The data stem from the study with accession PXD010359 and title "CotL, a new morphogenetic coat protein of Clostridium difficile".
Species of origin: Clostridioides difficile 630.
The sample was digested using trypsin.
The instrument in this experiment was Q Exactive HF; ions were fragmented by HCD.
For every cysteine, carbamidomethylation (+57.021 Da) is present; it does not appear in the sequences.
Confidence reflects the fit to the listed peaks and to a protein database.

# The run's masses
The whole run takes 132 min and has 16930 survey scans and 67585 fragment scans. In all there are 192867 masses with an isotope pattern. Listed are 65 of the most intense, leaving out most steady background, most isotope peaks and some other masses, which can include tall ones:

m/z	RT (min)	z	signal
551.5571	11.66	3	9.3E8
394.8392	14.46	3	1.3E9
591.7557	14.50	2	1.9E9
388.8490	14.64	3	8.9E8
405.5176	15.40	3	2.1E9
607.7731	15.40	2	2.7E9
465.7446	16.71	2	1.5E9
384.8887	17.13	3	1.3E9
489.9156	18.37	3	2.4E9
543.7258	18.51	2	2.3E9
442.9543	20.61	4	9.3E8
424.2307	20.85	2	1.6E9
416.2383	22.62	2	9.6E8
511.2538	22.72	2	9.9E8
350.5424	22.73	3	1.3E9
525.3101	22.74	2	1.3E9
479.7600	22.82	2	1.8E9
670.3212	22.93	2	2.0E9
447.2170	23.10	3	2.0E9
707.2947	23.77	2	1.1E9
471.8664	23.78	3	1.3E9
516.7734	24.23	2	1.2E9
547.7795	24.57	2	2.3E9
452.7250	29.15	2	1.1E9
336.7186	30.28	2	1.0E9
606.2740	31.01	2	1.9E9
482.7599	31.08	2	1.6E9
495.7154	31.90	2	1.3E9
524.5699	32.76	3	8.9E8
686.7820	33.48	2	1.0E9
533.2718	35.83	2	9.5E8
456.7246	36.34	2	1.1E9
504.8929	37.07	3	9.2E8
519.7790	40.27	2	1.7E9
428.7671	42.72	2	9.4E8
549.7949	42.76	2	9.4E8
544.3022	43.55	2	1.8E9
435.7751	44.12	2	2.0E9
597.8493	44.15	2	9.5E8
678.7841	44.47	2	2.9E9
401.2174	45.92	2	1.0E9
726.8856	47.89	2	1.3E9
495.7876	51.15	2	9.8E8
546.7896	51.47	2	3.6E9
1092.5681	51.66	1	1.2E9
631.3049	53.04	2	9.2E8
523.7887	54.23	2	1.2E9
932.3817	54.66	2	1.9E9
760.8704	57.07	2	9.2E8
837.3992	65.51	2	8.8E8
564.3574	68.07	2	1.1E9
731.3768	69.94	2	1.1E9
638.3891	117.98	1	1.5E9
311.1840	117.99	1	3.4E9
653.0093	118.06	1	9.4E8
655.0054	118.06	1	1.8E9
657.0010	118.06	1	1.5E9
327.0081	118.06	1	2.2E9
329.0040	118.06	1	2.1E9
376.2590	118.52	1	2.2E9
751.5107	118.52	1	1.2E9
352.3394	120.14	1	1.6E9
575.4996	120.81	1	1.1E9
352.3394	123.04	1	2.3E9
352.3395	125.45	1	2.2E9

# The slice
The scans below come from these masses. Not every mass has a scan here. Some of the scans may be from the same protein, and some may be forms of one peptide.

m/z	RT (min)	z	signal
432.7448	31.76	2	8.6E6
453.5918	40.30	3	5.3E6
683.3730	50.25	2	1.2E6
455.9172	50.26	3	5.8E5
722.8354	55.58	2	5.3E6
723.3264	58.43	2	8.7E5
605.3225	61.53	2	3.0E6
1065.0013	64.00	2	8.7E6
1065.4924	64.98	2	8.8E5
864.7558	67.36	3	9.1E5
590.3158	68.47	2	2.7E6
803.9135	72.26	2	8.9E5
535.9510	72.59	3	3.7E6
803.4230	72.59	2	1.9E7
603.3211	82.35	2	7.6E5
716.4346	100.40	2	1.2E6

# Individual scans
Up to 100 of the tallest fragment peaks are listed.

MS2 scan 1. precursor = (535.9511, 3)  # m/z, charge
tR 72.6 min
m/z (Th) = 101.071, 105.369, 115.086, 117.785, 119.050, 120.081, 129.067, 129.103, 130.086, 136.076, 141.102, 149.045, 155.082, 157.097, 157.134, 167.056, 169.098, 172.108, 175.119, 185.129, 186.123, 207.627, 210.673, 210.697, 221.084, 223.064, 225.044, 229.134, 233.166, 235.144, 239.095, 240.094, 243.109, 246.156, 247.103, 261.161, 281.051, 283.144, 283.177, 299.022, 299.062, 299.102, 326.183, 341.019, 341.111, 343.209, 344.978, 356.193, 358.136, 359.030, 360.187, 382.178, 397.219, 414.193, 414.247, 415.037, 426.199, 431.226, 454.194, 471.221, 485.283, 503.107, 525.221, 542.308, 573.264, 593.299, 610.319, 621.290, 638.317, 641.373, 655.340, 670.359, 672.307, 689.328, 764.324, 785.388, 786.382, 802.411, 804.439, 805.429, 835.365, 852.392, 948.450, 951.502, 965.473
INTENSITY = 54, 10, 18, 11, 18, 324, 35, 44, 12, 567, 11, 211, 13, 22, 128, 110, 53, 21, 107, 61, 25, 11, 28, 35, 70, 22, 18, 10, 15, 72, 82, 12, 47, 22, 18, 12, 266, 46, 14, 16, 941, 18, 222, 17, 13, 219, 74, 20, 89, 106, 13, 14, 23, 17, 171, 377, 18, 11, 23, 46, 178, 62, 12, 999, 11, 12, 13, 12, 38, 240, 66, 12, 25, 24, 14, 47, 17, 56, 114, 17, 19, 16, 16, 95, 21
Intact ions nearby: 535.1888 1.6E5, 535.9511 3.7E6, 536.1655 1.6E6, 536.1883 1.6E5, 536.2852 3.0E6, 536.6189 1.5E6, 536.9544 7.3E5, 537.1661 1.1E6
Peptide call: ALDNQIFYVGAAPAR - 99%
Source protein: Carbon-nitrogen hydrolase (CD630_04870, Q188T2)
Labelled peaks:
ion	m/z
immonium Q	101.071
immonium F	120.081
internal GA	129.067
internal VG-CO	129.103
immonium Y	136.076
internal AP-CO	141.102
internal VG	157.097
a2+	157.134
internal AP	169.098
y3++	172.108
y1+	175.119
b2+	185.129
y4++	207.627
y2-NH3+	229.134
internal IF-CO	233.166
internal NQ	243.109
y2+	246.156
internal IF	261.161
y3-NH3+	326.183
y3+	343.209
internal NQI	356.193
internal DNQ	358.136
y4-NH3+	397.219
b4+	414.193
y4+	414.247
internal LDNQ	471.221
y5+	485.283
y6+	542.308
b6-NH3+	638.317
y7+	641.373
b6+	655.340
b7-NH3+	785.388
b7+	802.411
y8+	804.439
b8-NH3+	948.450
y9+	951.502
b8+	965.473

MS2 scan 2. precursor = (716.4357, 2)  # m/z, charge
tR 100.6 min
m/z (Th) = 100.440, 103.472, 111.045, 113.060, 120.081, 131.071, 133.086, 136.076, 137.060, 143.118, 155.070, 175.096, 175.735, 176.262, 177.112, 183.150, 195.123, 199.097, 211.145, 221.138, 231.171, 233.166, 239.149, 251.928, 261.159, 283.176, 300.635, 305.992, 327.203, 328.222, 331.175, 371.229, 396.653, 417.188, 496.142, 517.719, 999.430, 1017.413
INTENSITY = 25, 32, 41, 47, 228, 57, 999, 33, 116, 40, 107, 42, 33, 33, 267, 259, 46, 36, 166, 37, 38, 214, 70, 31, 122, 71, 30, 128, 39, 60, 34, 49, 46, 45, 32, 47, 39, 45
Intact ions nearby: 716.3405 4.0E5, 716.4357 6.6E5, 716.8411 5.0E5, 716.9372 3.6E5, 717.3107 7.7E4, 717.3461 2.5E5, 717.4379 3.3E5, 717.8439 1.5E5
Peptide call: no confident match

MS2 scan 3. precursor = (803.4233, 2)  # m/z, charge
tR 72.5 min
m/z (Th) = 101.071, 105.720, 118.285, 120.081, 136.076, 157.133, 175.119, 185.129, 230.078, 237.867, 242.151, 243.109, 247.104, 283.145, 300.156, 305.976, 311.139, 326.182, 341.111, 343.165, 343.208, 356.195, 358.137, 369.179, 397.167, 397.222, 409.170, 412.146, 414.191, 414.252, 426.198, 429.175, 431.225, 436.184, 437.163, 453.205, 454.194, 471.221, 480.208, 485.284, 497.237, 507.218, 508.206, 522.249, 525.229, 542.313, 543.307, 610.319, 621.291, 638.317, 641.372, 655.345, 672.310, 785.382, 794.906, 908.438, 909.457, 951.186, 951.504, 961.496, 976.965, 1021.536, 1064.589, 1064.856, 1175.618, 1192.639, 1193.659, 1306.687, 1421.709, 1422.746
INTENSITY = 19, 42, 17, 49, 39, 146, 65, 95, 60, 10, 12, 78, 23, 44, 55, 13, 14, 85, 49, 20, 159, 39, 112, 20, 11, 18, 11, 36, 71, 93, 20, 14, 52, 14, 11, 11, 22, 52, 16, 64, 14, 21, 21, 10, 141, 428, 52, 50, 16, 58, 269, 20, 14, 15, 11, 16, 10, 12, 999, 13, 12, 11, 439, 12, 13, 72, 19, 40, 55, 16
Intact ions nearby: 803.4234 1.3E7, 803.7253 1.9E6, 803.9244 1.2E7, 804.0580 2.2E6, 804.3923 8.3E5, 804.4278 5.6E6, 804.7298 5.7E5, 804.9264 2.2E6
The same neutral mass as scan 1, at another charge and at about the same time. Recurring here: that scan's b6+, y1+, y3+, y4+, y5+, y6+, y7+ and y9+.
Peptide call: ALDNQIFYVGAAPAR - 99%
Source protein: Carbon-nitrogen hydrolase (CD630_04870, Q188T2)
Labelled peaks:
ion	m/z
immonium Q	101.071
immonium F	120.081
immonium Y	136.076
a2+	157.133
y1+	175.119
b2+	185.129
internal DN	230.078
internal QI	242.151
internal NQ	243.109
internal FY-CO	283.145
b3+	300.156
internal FY	311.139
y3-NH3+	326.182
y3+	343.208
internal NQI	356.195
internal DNQ	358.137
b4-NH3+	397.167
y4-NH3+	397.222
y4+	414.252
internal LDNQ	471.221
y5+	485.284
b5-NH3+	525.229
y6+	542.313
b6-NH3+	638.317
y7+	641.372
b6+	655.345
b7-NH3+	785.382
p-NH3++	794.906
y9+	951.504
y10+	1064.589
y11-NH3+	1175.618
y11+	1192.639
y12+	1306.687
y13+	1421.709

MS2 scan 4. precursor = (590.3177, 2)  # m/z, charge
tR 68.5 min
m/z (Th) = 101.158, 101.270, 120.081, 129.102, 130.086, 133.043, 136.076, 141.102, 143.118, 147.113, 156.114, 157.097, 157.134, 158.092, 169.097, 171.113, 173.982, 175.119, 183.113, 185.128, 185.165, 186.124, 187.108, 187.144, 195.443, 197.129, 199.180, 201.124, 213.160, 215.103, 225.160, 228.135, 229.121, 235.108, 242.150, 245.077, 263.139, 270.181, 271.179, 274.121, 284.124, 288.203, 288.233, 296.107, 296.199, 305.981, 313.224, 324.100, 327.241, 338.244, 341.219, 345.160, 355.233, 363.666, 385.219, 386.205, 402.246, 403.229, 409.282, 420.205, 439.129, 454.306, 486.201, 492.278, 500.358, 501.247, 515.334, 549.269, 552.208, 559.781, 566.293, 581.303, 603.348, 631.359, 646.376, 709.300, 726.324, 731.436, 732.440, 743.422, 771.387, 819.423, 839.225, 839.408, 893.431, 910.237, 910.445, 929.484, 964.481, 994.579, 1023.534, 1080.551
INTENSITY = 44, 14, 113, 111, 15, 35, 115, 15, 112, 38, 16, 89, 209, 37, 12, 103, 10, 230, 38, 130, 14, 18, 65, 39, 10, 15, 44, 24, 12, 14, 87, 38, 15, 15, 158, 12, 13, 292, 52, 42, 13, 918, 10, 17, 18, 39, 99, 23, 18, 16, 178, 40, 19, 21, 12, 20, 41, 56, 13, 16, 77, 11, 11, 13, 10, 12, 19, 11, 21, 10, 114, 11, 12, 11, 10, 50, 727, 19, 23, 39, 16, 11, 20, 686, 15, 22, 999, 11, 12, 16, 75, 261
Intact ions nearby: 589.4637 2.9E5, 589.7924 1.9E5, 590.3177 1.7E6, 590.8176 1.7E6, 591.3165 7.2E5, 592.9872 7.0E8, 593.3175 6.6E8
Peptide call: VGIAICYDIR - 90%
Source protein: Carbon-nitrogen hydrolase (CD630_04870, Q188T2)
Labelled peaks:
ion	m/z
a2+	129.102
immonium C(cam)	133.043
immonium Y	136.076
internal GI-CO	143.118
b2+	157.097
internal IA-CO	157.134
y1-NH3+	158.092
internal GI	171.113
y1+	175.119
internal IA	185.128
internal DI-CO	201.124
internal DI	229.121
internal GIA	242.150
b3+	270.181
y2-NH3+	271.179
internal IC	274.121
y2+	288.203
internal CY-CO	296.107
a4+	313.224
internal CY	324.100
b4+	341.219
internal AIC	345.160
internal GIAI	355.233
y5++	363.666
y3-H2O+	385.219
y3-NH3+	386.205
y3+	403.229
y6++	420.205
internal CYD	439.129
b5+	454.306
y4-NH3+	549.269
y4+	566.293
p-H2O++	581.303
y5-NH3+	709.300
y5+	726.324
y6+	839.408
y7+	910.445
y8+	1023.534
y9+	1080.551

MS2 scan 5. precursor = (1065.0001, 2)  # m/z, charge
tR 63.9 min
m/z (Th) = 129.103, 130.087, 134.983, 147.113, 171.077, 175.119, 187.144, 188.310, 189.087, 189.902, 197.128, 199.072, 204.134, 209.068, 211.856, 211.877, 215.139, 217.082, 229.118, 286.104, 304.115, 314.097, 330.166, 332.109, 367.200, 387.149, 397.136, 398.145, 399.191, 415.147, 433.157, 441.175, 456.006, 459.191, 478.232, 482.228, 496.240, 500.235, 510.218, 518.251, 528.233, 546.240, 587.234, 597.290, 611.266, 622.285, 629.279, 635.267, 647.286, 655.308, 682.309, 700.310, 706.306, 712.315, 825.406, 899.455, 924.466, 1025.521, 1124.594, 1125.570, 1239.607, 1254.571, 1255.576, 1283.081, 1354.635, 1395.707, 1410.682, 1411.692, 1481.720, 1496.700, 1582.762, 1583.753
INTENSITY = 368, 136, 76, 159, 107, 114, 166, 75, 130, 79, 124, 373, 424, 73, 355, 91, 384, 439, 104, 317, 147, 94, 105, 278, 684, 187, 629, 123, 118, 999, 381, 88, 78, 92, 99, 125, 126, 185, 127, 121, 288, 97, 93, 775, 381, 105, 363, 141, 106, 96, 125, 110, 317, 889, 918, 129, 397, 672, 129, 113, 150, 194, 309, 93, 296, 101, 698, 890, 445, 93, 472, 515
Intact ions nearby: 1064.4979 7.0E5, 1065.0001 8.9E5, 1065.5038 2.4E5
Peptide call: ESDTLTAGNDVTVIDTEYGK via the M+1 peak - 99%
Source protein: Carbon-nitrogen hydrolase (CD630_04870, Q188T2)
Labelled peaks:
ion	m/z
y1-H2O+	129.103
y1-NH3+	130.087
y1+	147.113
internal TL-CO	187.144
a2+	189.087
internal TL-H2O	197.128
b2-H2O+	199.072
y2+	204.134
internal TL	215.139
b2+	217.082
internal ID	229.118
a3+	304.115
b3-H2O+	314.097
internal DTL	330.166
b3+	332.109
y3+	367.200
b4-H2O+	415.147
b4+	433.157
y4-H2O+	478.232
y4+	496.240
b5-H2O+	528.233
b5+	546.240
y5+	597.290
b6-H2O+	629.279
b6+	647.286
b7-H2O+	700.310
y6+	712.315
y7+	825.406
y8+	924.466
y9+	1025.521
y10+	1124.594
y11+	1239.607
y13+	1410.682
y13+ isotope	1411.692
y14+	1481.720
y15+	1582.762
y15+ isotope	1583.753

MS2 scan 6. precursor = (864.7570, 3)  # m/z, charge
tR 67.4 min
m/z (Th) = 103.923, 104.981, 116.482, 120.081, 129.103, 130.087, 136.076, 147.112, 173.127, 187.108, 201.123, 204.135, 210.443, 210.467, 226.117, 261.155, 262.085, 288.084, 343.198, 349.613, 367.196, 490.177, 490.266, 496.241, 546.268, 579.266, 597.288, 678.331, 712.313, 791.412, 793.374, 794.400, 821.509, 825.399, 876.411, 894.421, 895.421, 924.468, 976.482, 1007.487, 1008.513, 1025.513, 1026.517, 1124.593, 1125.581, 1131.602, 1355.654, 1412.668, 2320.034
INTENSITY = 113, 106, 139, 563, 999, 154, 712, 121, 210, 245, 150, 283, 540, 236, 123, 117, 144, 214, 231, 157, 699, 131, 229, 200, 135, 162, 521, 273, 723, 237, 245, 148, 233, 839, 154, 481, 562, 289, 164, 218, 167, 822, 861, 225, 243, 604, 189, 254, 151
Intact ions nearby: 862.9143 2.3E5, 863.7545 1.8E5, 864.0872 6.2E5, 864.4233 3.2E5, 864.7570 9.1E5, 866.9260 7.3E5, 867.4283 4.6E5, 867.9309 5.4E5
Peptide call: VSFKESDTLTAGNDVTVIDTEYGK via the M+3 peak - 80%; else VSFKESDTLTAGN[Deamidated]DVTVIDTEYGK via the M+2 peak - 20%
Either deamidation, or the instrument picked a heavier isotope.
Source protein: Carbon-nitrogen hydrolase (CD630_04870, Q188T2)
Labelled peaks (first sequence):
ion	m/z
immonium F	120.081
y1-H2O+	129.103
y1-NH3+	130.087
immonium Y	136.076
y1+	147.112
internal VT-CO	173.127
b2+	187.108
internal VT	201.123
y2+	204.135
internal LTAG	343.198
y3+	367.196
y4+	496.241
b10-NH3++	546.268
y5+	597.288
y6+	712.313
b7+	793.374
y7+	825.399
b8-H2O+	876.411
b8+	894.421
b8+ isotope	895.421
y8+	924.468
y9+	1025.513
y9+ isotope	1026.517
y10+	1124.593

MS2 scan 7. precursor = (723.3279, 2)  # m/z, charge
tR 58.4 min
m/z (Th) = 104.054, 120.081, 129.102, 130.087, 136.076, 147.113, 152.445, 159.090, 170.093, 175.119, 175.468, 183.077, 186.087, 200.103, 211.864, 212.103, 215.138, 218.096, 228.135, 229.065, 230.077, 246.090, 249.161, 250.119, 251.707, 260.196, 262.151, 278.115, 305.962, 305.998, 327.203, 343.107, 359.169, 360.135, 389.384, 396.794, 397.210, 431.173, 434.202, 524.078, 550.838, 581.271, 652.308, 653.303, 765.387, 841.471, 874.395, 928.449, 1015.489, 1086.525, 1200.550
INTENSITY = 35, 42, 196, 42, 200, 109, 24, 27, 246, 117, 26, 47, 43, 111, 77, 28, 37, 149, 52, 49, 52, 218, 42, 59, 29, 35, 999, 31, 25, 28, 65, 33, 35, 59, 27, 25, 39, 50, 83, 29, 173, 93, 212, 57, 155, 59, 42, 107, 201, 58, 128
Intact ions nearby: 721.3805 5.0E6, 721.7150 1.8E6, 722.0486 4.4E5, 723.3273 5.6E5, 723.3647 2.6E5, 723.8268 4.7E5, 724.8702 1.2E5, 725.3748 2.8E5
Peptide call: NMNASYIAFGN[Deamidated]SR - 99%
Source protein: Carbon-nitrogen hydrolase (CD630_04870, Q188T2)
Labelled peaks:
ion	m/z
immonium M	104.054
immonium F	120.081
immonium Y	136.076
y1+	175.119
internal NA	186.087
a2+	218.096
b2-NH3+	229.065
b2+	246.090
y2+	262.151
b3-NH3+	343.107
y3-H2O+	359.169
b3+	360.135
b4+	431.173
y4+	434.202
y5+	581.271
y6+	652.308
y7+	765.387
y8+	928.449
y9+	1015.489
y10+	1086.525

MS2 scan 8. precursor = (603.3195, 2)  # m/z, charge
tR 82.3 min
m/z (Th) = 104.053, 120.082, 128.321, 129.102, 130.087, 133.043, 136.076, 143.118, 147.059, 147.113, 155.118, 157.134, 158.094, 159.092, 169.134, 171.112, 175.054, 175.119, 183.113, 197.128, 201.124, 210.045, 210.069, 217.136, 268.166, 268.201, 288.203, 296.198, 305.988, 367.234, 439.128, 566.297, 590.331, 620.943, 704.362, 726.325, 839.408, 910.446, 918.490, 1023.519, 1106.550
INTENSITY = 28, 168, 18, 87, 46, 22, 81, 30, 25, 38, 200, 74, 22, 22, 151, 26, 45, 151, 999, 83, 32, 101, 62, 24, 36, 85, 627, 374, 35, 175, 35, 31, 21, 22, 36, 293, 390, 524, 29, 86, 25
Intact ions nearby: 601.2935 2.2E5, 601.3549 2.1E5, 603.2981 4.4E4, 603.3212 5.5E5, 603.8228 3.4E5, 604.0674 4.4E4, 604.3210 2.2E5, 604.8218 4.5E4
Against scan 4, the neutral mass is about 26.00 Da heavier. Shared peaks include that scan's y1+, y2+, y4+, y5+, y6+, y7+ and y8+.
Peptide call: [Delta:H(2)C(2)]-VGIAICYDIR - 85%; else another sequence or form - 15%
Source protein: Carbon-nitrogen hydrolase (CD630_04870, Q188T2)
Labelled peaks:
ion	m/z
immonium C(cam)	133.043
immonium Y	136.076
internal GI-CO	143.118
a2+	155.118
y1-NH3+	158.094
internal GI	171.112
y1+	175.119
b2+	183.113
a3+	268.201
y2+	288.203
b3+	296.198
b4+	367.234
internal CYD	439.128
y4+	566.297
y5+	726.325
y6+	839.408
y7+	910.446
y8+	1023.519

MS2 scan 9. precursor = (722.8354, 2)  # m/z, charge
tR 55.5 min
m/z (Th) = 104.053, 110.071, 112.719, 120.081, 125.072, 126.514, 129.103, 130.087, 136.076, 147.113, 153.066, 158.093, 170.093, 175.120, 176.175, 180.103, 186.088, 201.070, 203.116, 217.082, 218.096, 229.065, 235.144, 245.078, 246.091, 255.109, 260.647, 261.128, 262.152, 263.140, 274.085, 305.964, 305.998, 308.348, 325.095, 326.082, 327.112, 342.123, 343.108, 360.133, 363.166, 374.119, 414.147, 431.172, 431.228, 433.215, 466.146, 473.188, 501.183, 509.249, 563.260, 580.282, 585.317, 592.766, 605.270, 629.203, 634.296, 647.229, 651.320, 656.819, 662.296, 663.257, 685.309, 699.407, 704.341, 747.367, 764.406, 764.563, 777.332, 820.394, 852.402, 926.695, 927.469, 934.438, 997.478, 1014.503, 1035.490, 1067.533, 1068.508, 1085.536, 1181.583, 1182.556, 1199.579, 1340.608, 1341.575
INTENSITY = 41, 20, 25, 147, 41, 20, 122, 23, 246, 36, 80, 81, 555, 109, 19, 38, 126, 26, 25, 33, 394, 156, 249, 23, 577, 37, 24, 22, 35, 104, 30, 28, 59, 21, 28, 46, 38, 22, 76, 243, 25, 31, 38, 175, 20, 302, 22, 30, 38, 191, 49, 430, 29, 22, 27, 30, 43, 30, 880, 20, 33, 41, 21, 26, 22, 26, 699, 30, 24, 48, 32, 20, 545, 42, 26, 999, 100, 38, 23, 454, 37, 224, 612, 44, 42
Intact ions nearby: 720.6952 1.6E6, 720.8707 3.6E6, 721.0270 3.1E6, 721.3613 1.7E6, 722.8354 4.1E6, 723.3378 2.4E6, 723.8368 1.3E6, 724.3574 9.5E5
Compared with scan 7, the neutral mass is about 0.98 Da lighter. Shared peaks include that scan's b2+, b3+, b4+, y1+ and y2+. Shifted by that mass: that scan's y4+ to 433.215, y5+ to 580.282, y6+ to 651.320, y7+ to 764.406, y8+ to 927.469.
Peptide call: NMNASYIAFGNSR - 99%
Source protein: Carbon-nitrogen hydrolase (CD630_04870, Q188T2)
Labelled peaks:
ion	m/z
immonium M	104.053
immonium F	120.081
immonium Y	136.076
y1-NH3+	158.093
y1+	175.120
internal NA	186.088
a2+	218.096
b2-NH3+	229.065
b2+	246.091
y2+	262.152
b3-H2O+	342.123
b3-NH3+	343.108
b3+	360.133
b4-NH3+	414.147
b4+	431.172
y4+	433.215
b5-NH3+	501.183
y5-NH3+	563.260
y5+	580.282
y6-NH3+	634.296
y6+	651.320
y12-H2O++	656.819
b6-H2O+	663.257
y7+	764.406
b7-NH3+	777.332
y8+	927.469
y9-NH3+	997.478
y9+	1014.503
y10-H2O+	1067.533
y10-NH3+	1068.508
y10+	1085.536
y11-H2O+	1181.583
y11-NH3+	1182.556
y11+	1199.579

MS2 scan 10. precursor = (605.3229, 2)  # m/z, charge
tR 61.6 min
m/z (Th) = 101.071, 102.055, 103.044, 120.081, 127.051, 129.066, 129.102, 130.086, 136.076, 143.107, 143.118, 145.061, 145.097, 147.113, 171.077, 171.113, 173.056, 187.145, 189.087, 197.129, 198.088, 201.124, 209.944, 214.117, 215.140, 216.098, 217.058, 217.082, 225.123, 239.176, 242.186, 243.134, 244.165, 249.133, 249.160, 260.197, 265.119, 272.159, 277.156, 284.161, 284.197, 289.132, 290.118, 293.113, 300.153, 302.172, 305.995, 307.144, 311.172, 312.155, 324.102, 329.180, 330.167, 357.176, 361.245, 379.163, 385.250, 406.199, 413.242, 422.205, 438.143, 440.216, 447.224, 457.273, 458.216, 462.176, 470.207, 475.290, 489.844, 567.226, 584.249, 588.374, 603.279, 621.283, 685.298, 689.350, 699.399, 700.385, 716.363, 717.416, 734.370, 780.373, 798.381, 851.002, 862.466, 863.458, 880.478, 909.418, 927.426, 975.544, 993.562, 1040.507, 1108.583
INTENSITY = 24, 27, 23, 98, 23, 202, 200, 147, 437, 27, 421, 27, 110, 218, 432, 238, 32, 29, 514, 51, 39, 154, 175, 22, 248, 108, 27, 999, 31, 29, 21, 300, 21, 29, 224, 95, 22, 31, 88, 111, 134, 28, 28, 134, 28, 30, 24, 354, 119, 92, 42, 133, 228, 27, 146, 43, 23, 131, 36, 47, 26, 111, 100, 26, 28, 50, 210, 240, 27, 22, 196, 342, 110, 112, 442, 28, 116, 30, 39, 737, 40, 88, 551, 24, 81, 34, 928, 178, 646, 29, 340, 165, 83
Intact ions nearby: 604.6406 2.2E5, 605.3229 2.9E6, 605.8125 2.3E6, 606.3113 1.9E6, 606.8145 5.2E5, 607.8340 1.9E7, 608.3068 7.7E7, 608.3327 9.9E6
Peptide call: TDLYELNTLK - 99%
Source protein: Carbon-nitrogen hydrolase (CD630_04870, Q188T2)
Labelled peaks:
ion	m/z
immonium E	102.055
y1-H2O+	129.102
y1-NH3+	130.086
immonium Y	136.076
y1+	147.113
internal TL-CO	187.145
a2+	189.087
internal TL-H2O	197.129
internal NT-H2O	198.088
internal TL	215.140
internal NT	216.098
b2+	217.082
internal EL-H2O	225.123
y2-H2O+	242.186
internal EL	243.134
internal LY-CO	249.160
y2+	260.197
internal YE-CO	265.119
internal LY	277.156
internal YE	293.113
a3+	302.172
internal LNT-H2O	311.172
b3-H2O+	312.155
internal LNT	329.180
b3+	330.167
internal ELN	357.176
y3+	361.245
internal LYE	406.199
y4-H2O+	457.273
y4+	475.290
y5+	588.374
y6-H2O+	699.399
y6-NH3+	700.385
y6+	717.416
y7-H2O+	862.466
y7-NH3+	863.458
y7+	880.478
y8-H2O+	975.544
y8+	993.562
y9+	1108.583

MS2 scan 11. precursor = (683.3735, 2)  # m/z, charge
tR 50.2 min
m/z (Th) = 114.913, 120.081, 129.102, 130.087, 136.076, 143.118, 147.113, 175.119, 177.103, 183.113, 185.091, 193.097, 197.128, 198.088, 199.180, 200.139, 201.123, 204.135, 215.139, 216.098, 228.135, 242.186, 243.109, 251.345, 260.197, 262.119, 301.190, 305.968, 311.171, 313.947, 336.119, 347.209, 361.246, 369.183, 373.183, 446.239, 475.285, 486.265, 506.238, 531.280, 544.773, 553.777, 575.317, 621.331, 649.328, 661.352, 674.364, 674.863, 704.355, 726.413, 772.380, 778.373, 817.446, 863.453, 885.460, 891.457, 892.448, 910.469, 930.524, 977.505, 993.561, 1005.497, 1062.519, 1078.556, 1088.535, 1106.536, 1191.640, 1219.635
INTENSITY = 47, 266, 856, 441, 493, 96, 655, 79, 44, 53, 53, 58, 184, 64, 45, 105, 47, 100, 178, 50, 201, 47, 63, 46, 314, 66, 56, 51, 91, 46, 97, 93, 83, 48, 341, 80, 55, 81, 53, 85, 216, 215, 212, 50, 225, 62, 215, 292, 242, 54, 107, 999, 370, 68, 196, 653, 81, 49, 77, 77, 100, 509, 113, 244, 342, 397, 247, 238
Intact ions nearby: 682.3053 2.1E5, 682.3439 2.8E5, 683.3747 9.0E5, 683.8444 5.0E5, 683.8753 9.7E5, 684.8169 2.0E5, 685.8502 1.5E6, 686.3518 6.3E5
Against scan 10, this peptide measures about 156.10 Da heavier. Recurring here: that scan's y1+, y2+, y3+, y4+ and y8+. Moved by the same mass: scan 10's b2+ to 373.183 (b3+ here), b3+ to 486.265 (b4+ here).
Peptide call: RTDLYELNTLK - 99%
Source protein: Carbon-nitrogen hydrolase (CD630_04870, Q188T2)
Labelled peaks:
ion	m/z
y1-H2O+	129.102
y1-NH3+	130.087
immonium Y	136.076
y1+	147.113
internal TL-H2O	197.128
internal NT-H2O	198.088
internal LN-CO	200.139
internal TL	215.139
internal NT	216.098
internal LN	228.135
y2-H2O+	242.186
y2+	260.197
y3+	361.246
b3+	373.183
b7++	446.239
y4+	475.285
b4+	486.265
b9-H2O++	544.773
b9++	553.777
a5+	621.331
b5+	649.328
p-H2O++	674.364
p-NH3++	674.863
b6+	778.373
y7-NH3+	863.453
b7+	891.457
a8+	977.505
y8+	993.561
b8+	1005.497
a9+	1078.556
b9-H2O+	1088.535
b9+	1106.536
y10-H2O+	1191.640
b10+	1219.635

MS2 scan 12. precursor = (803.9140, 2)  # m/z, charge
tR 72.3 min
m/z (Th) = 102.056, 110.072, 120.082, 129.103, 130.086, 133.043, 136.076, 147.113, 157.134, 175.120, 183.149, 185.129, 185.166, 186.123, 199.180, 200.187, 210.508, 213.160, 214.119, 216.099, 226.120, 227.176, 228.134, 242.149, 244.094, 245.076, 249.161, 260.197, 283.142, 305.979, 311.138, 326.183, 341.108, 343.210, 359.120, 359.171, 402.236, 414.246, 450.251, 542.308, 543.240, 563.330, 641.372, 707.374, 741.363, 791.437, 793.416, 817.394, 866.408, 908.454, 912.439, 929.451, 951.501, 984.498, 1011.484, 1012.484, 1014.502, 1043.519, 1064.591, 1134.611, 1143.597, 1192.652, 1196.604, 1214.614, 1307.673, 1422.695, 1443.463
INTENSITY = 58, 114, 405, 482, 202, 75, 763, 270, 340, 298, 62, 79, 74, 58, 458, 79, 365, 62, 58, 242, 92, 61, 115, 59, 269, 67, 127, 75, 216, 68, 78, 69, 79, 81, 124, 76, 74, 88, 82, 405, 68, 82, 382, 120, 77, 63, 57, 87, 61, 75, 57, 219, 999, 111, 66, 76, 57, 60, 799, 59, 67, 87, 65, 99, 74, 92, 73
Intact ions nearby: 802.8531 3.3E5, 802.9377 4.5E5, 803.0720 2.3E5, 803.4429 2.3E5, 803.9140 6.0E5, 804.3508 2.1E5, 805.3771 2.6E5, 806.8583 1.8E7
Compared with scan 3, this peptide measures about 0.98 Da heavier. Recurring here: that scan's y1+, y3+, y4+, y6+, y7+, y9+, y10+ and y11+. Moved by the same mass: that scan's y12+ to 1307.673, y13+ to 1422.695.
Peptide call: ALDN[Deamidated]QIFYVGAAPAR - 98%
Source protein: Carbon-nitrogen hydrolase (CD630_04870, Q188T2)
Labelled peaks:
ion	m/z
immonium F	120.082
immonium Y	136.076
a2+	157.134
y1+	175.120
b2+	185.129
internal N[Deamidated]Q-CO	216.099
internal VGA	228.134
internal QI	242.149
internal N[Deamidated]Q	244.094
internal FY-CO	283.142
internal FY	311.138
y3-NH3+	326.183
y3+	343.210
internal DN[Deamidated]Q	359.120
y4+	414.246
y6+	542.308
b5+	543.240
y7+	641.372
y9+	951.501
y10+	1064.591
y11+	1192.652
y12+	1307.673
y13+	1422.695

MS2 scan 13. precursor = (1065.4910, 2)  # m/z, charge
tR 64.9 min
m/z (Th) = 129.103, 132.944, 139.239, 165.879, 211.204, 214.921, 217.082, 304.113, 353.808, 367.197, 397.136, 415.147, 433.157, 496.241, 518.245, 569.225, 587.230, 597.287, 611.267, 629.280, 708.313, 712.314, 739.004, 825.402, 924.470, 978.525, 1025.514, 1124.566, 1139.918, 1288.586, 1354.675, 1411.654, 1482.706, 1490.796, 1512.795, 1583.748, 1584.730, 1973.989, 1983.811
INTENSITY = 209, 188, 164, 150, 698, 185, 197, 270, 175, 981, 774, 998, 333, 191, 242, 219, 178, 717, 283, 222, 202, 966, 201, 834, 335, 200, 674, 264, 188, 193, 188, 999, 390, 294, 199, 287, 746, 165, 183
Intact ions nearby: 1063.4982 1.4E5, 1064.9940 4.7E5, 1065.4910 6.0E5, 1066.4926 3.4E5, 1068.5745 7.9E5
Peptide call: ESDTLTAGN[Deamidated]DVTVIDTEYGK via the M+1 peak - 90%
Source protein: Carbon-nitrogen hydrolase (CD630_04870, Q188T2)
Labelled peaks:
ion	m/z
y1-H2O+	129.103
b2+	217.082
a3+	304.113
y3+	367.197
b4-H2O+	415.147
b4+	433.157
y4+	496.241
y5+	597.287
b6-H2O+	629.280
y6+	712.314
y7+	825.402
y8+	924.470
y9+	1025.514
y10+	1124.566
y13+	1411.654
y14+	1482.706
y15+	1583.748

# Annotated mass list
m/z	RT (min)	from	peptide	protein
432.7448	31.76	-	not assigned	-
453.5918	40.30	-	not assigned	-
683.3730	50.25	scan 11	RTDLYELNTLK	Carbon-nitrogen hydrolase (Q188T2)
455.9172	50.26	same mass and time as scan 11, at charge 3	RTDLYELNTLK	Carbon-nitrogen hydrolase (Q188T2)
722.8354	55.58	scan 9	NMNASYIAFGNSR	Carbon-nitrogen hydrolase (Q188T2)
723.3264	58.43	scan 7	NMNASYIAFGN[Deamidated]SR	Carbon-nitrogen hydrolase (Q188T2)
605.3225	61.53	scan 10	TDLYELNTLK	Carbon-nitrogen hydrolase (Q188T2)
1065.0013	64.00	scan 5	ESDTLTAGNDVTVIDTEYGK via the M+1 peak	Carbon-nitrogen hydrolase (Q188T2)
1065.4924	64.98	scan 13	ESDTLTAGN[Deamidated]DVTVIDTEYGK via the M+1 peak	Carbon-nitrogen hydrolase (Q188T2)
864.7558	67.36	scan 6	VSFKESDTLTAGNDVTVIDTEYGK via the M+3 peak (uncertain)	Carbon-nitrogen hydrolase (Q188T2)
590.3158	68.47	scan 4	VGIAICYDIR	Carbon-nitrogen hydrolase (Q188T2)
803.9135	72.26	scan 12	ALDN[Deamidated]QIFYVGAAPAR	Carbon-nitrogen hydrolase (Q188T2)
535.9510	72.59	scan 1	ALDNQIFYVGAAPAR	Carbon-nitrogen hydrolase (Q188T2)
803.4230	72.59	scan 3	ALDNQIFYVGAAPAR	Carbon-nitrogen hydrolase (Q188T2)
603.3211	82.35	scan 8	[Delta:H(2)C(2)]-VGIAICYDIR	Carbon-nitrogen hydrolase (Q188T2)
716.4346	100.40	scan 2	not assigned	-

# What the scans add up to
- Scans 1, 3, 4, 5, 6, 7, 8, 9, 10, 11, 12 and 13: 7 peptides of Carbon-nitrogen hydrolase (CD630_04870, Q188T2). These scans cover residues 124-157, 196-223 and 265-275 of its 275 residues.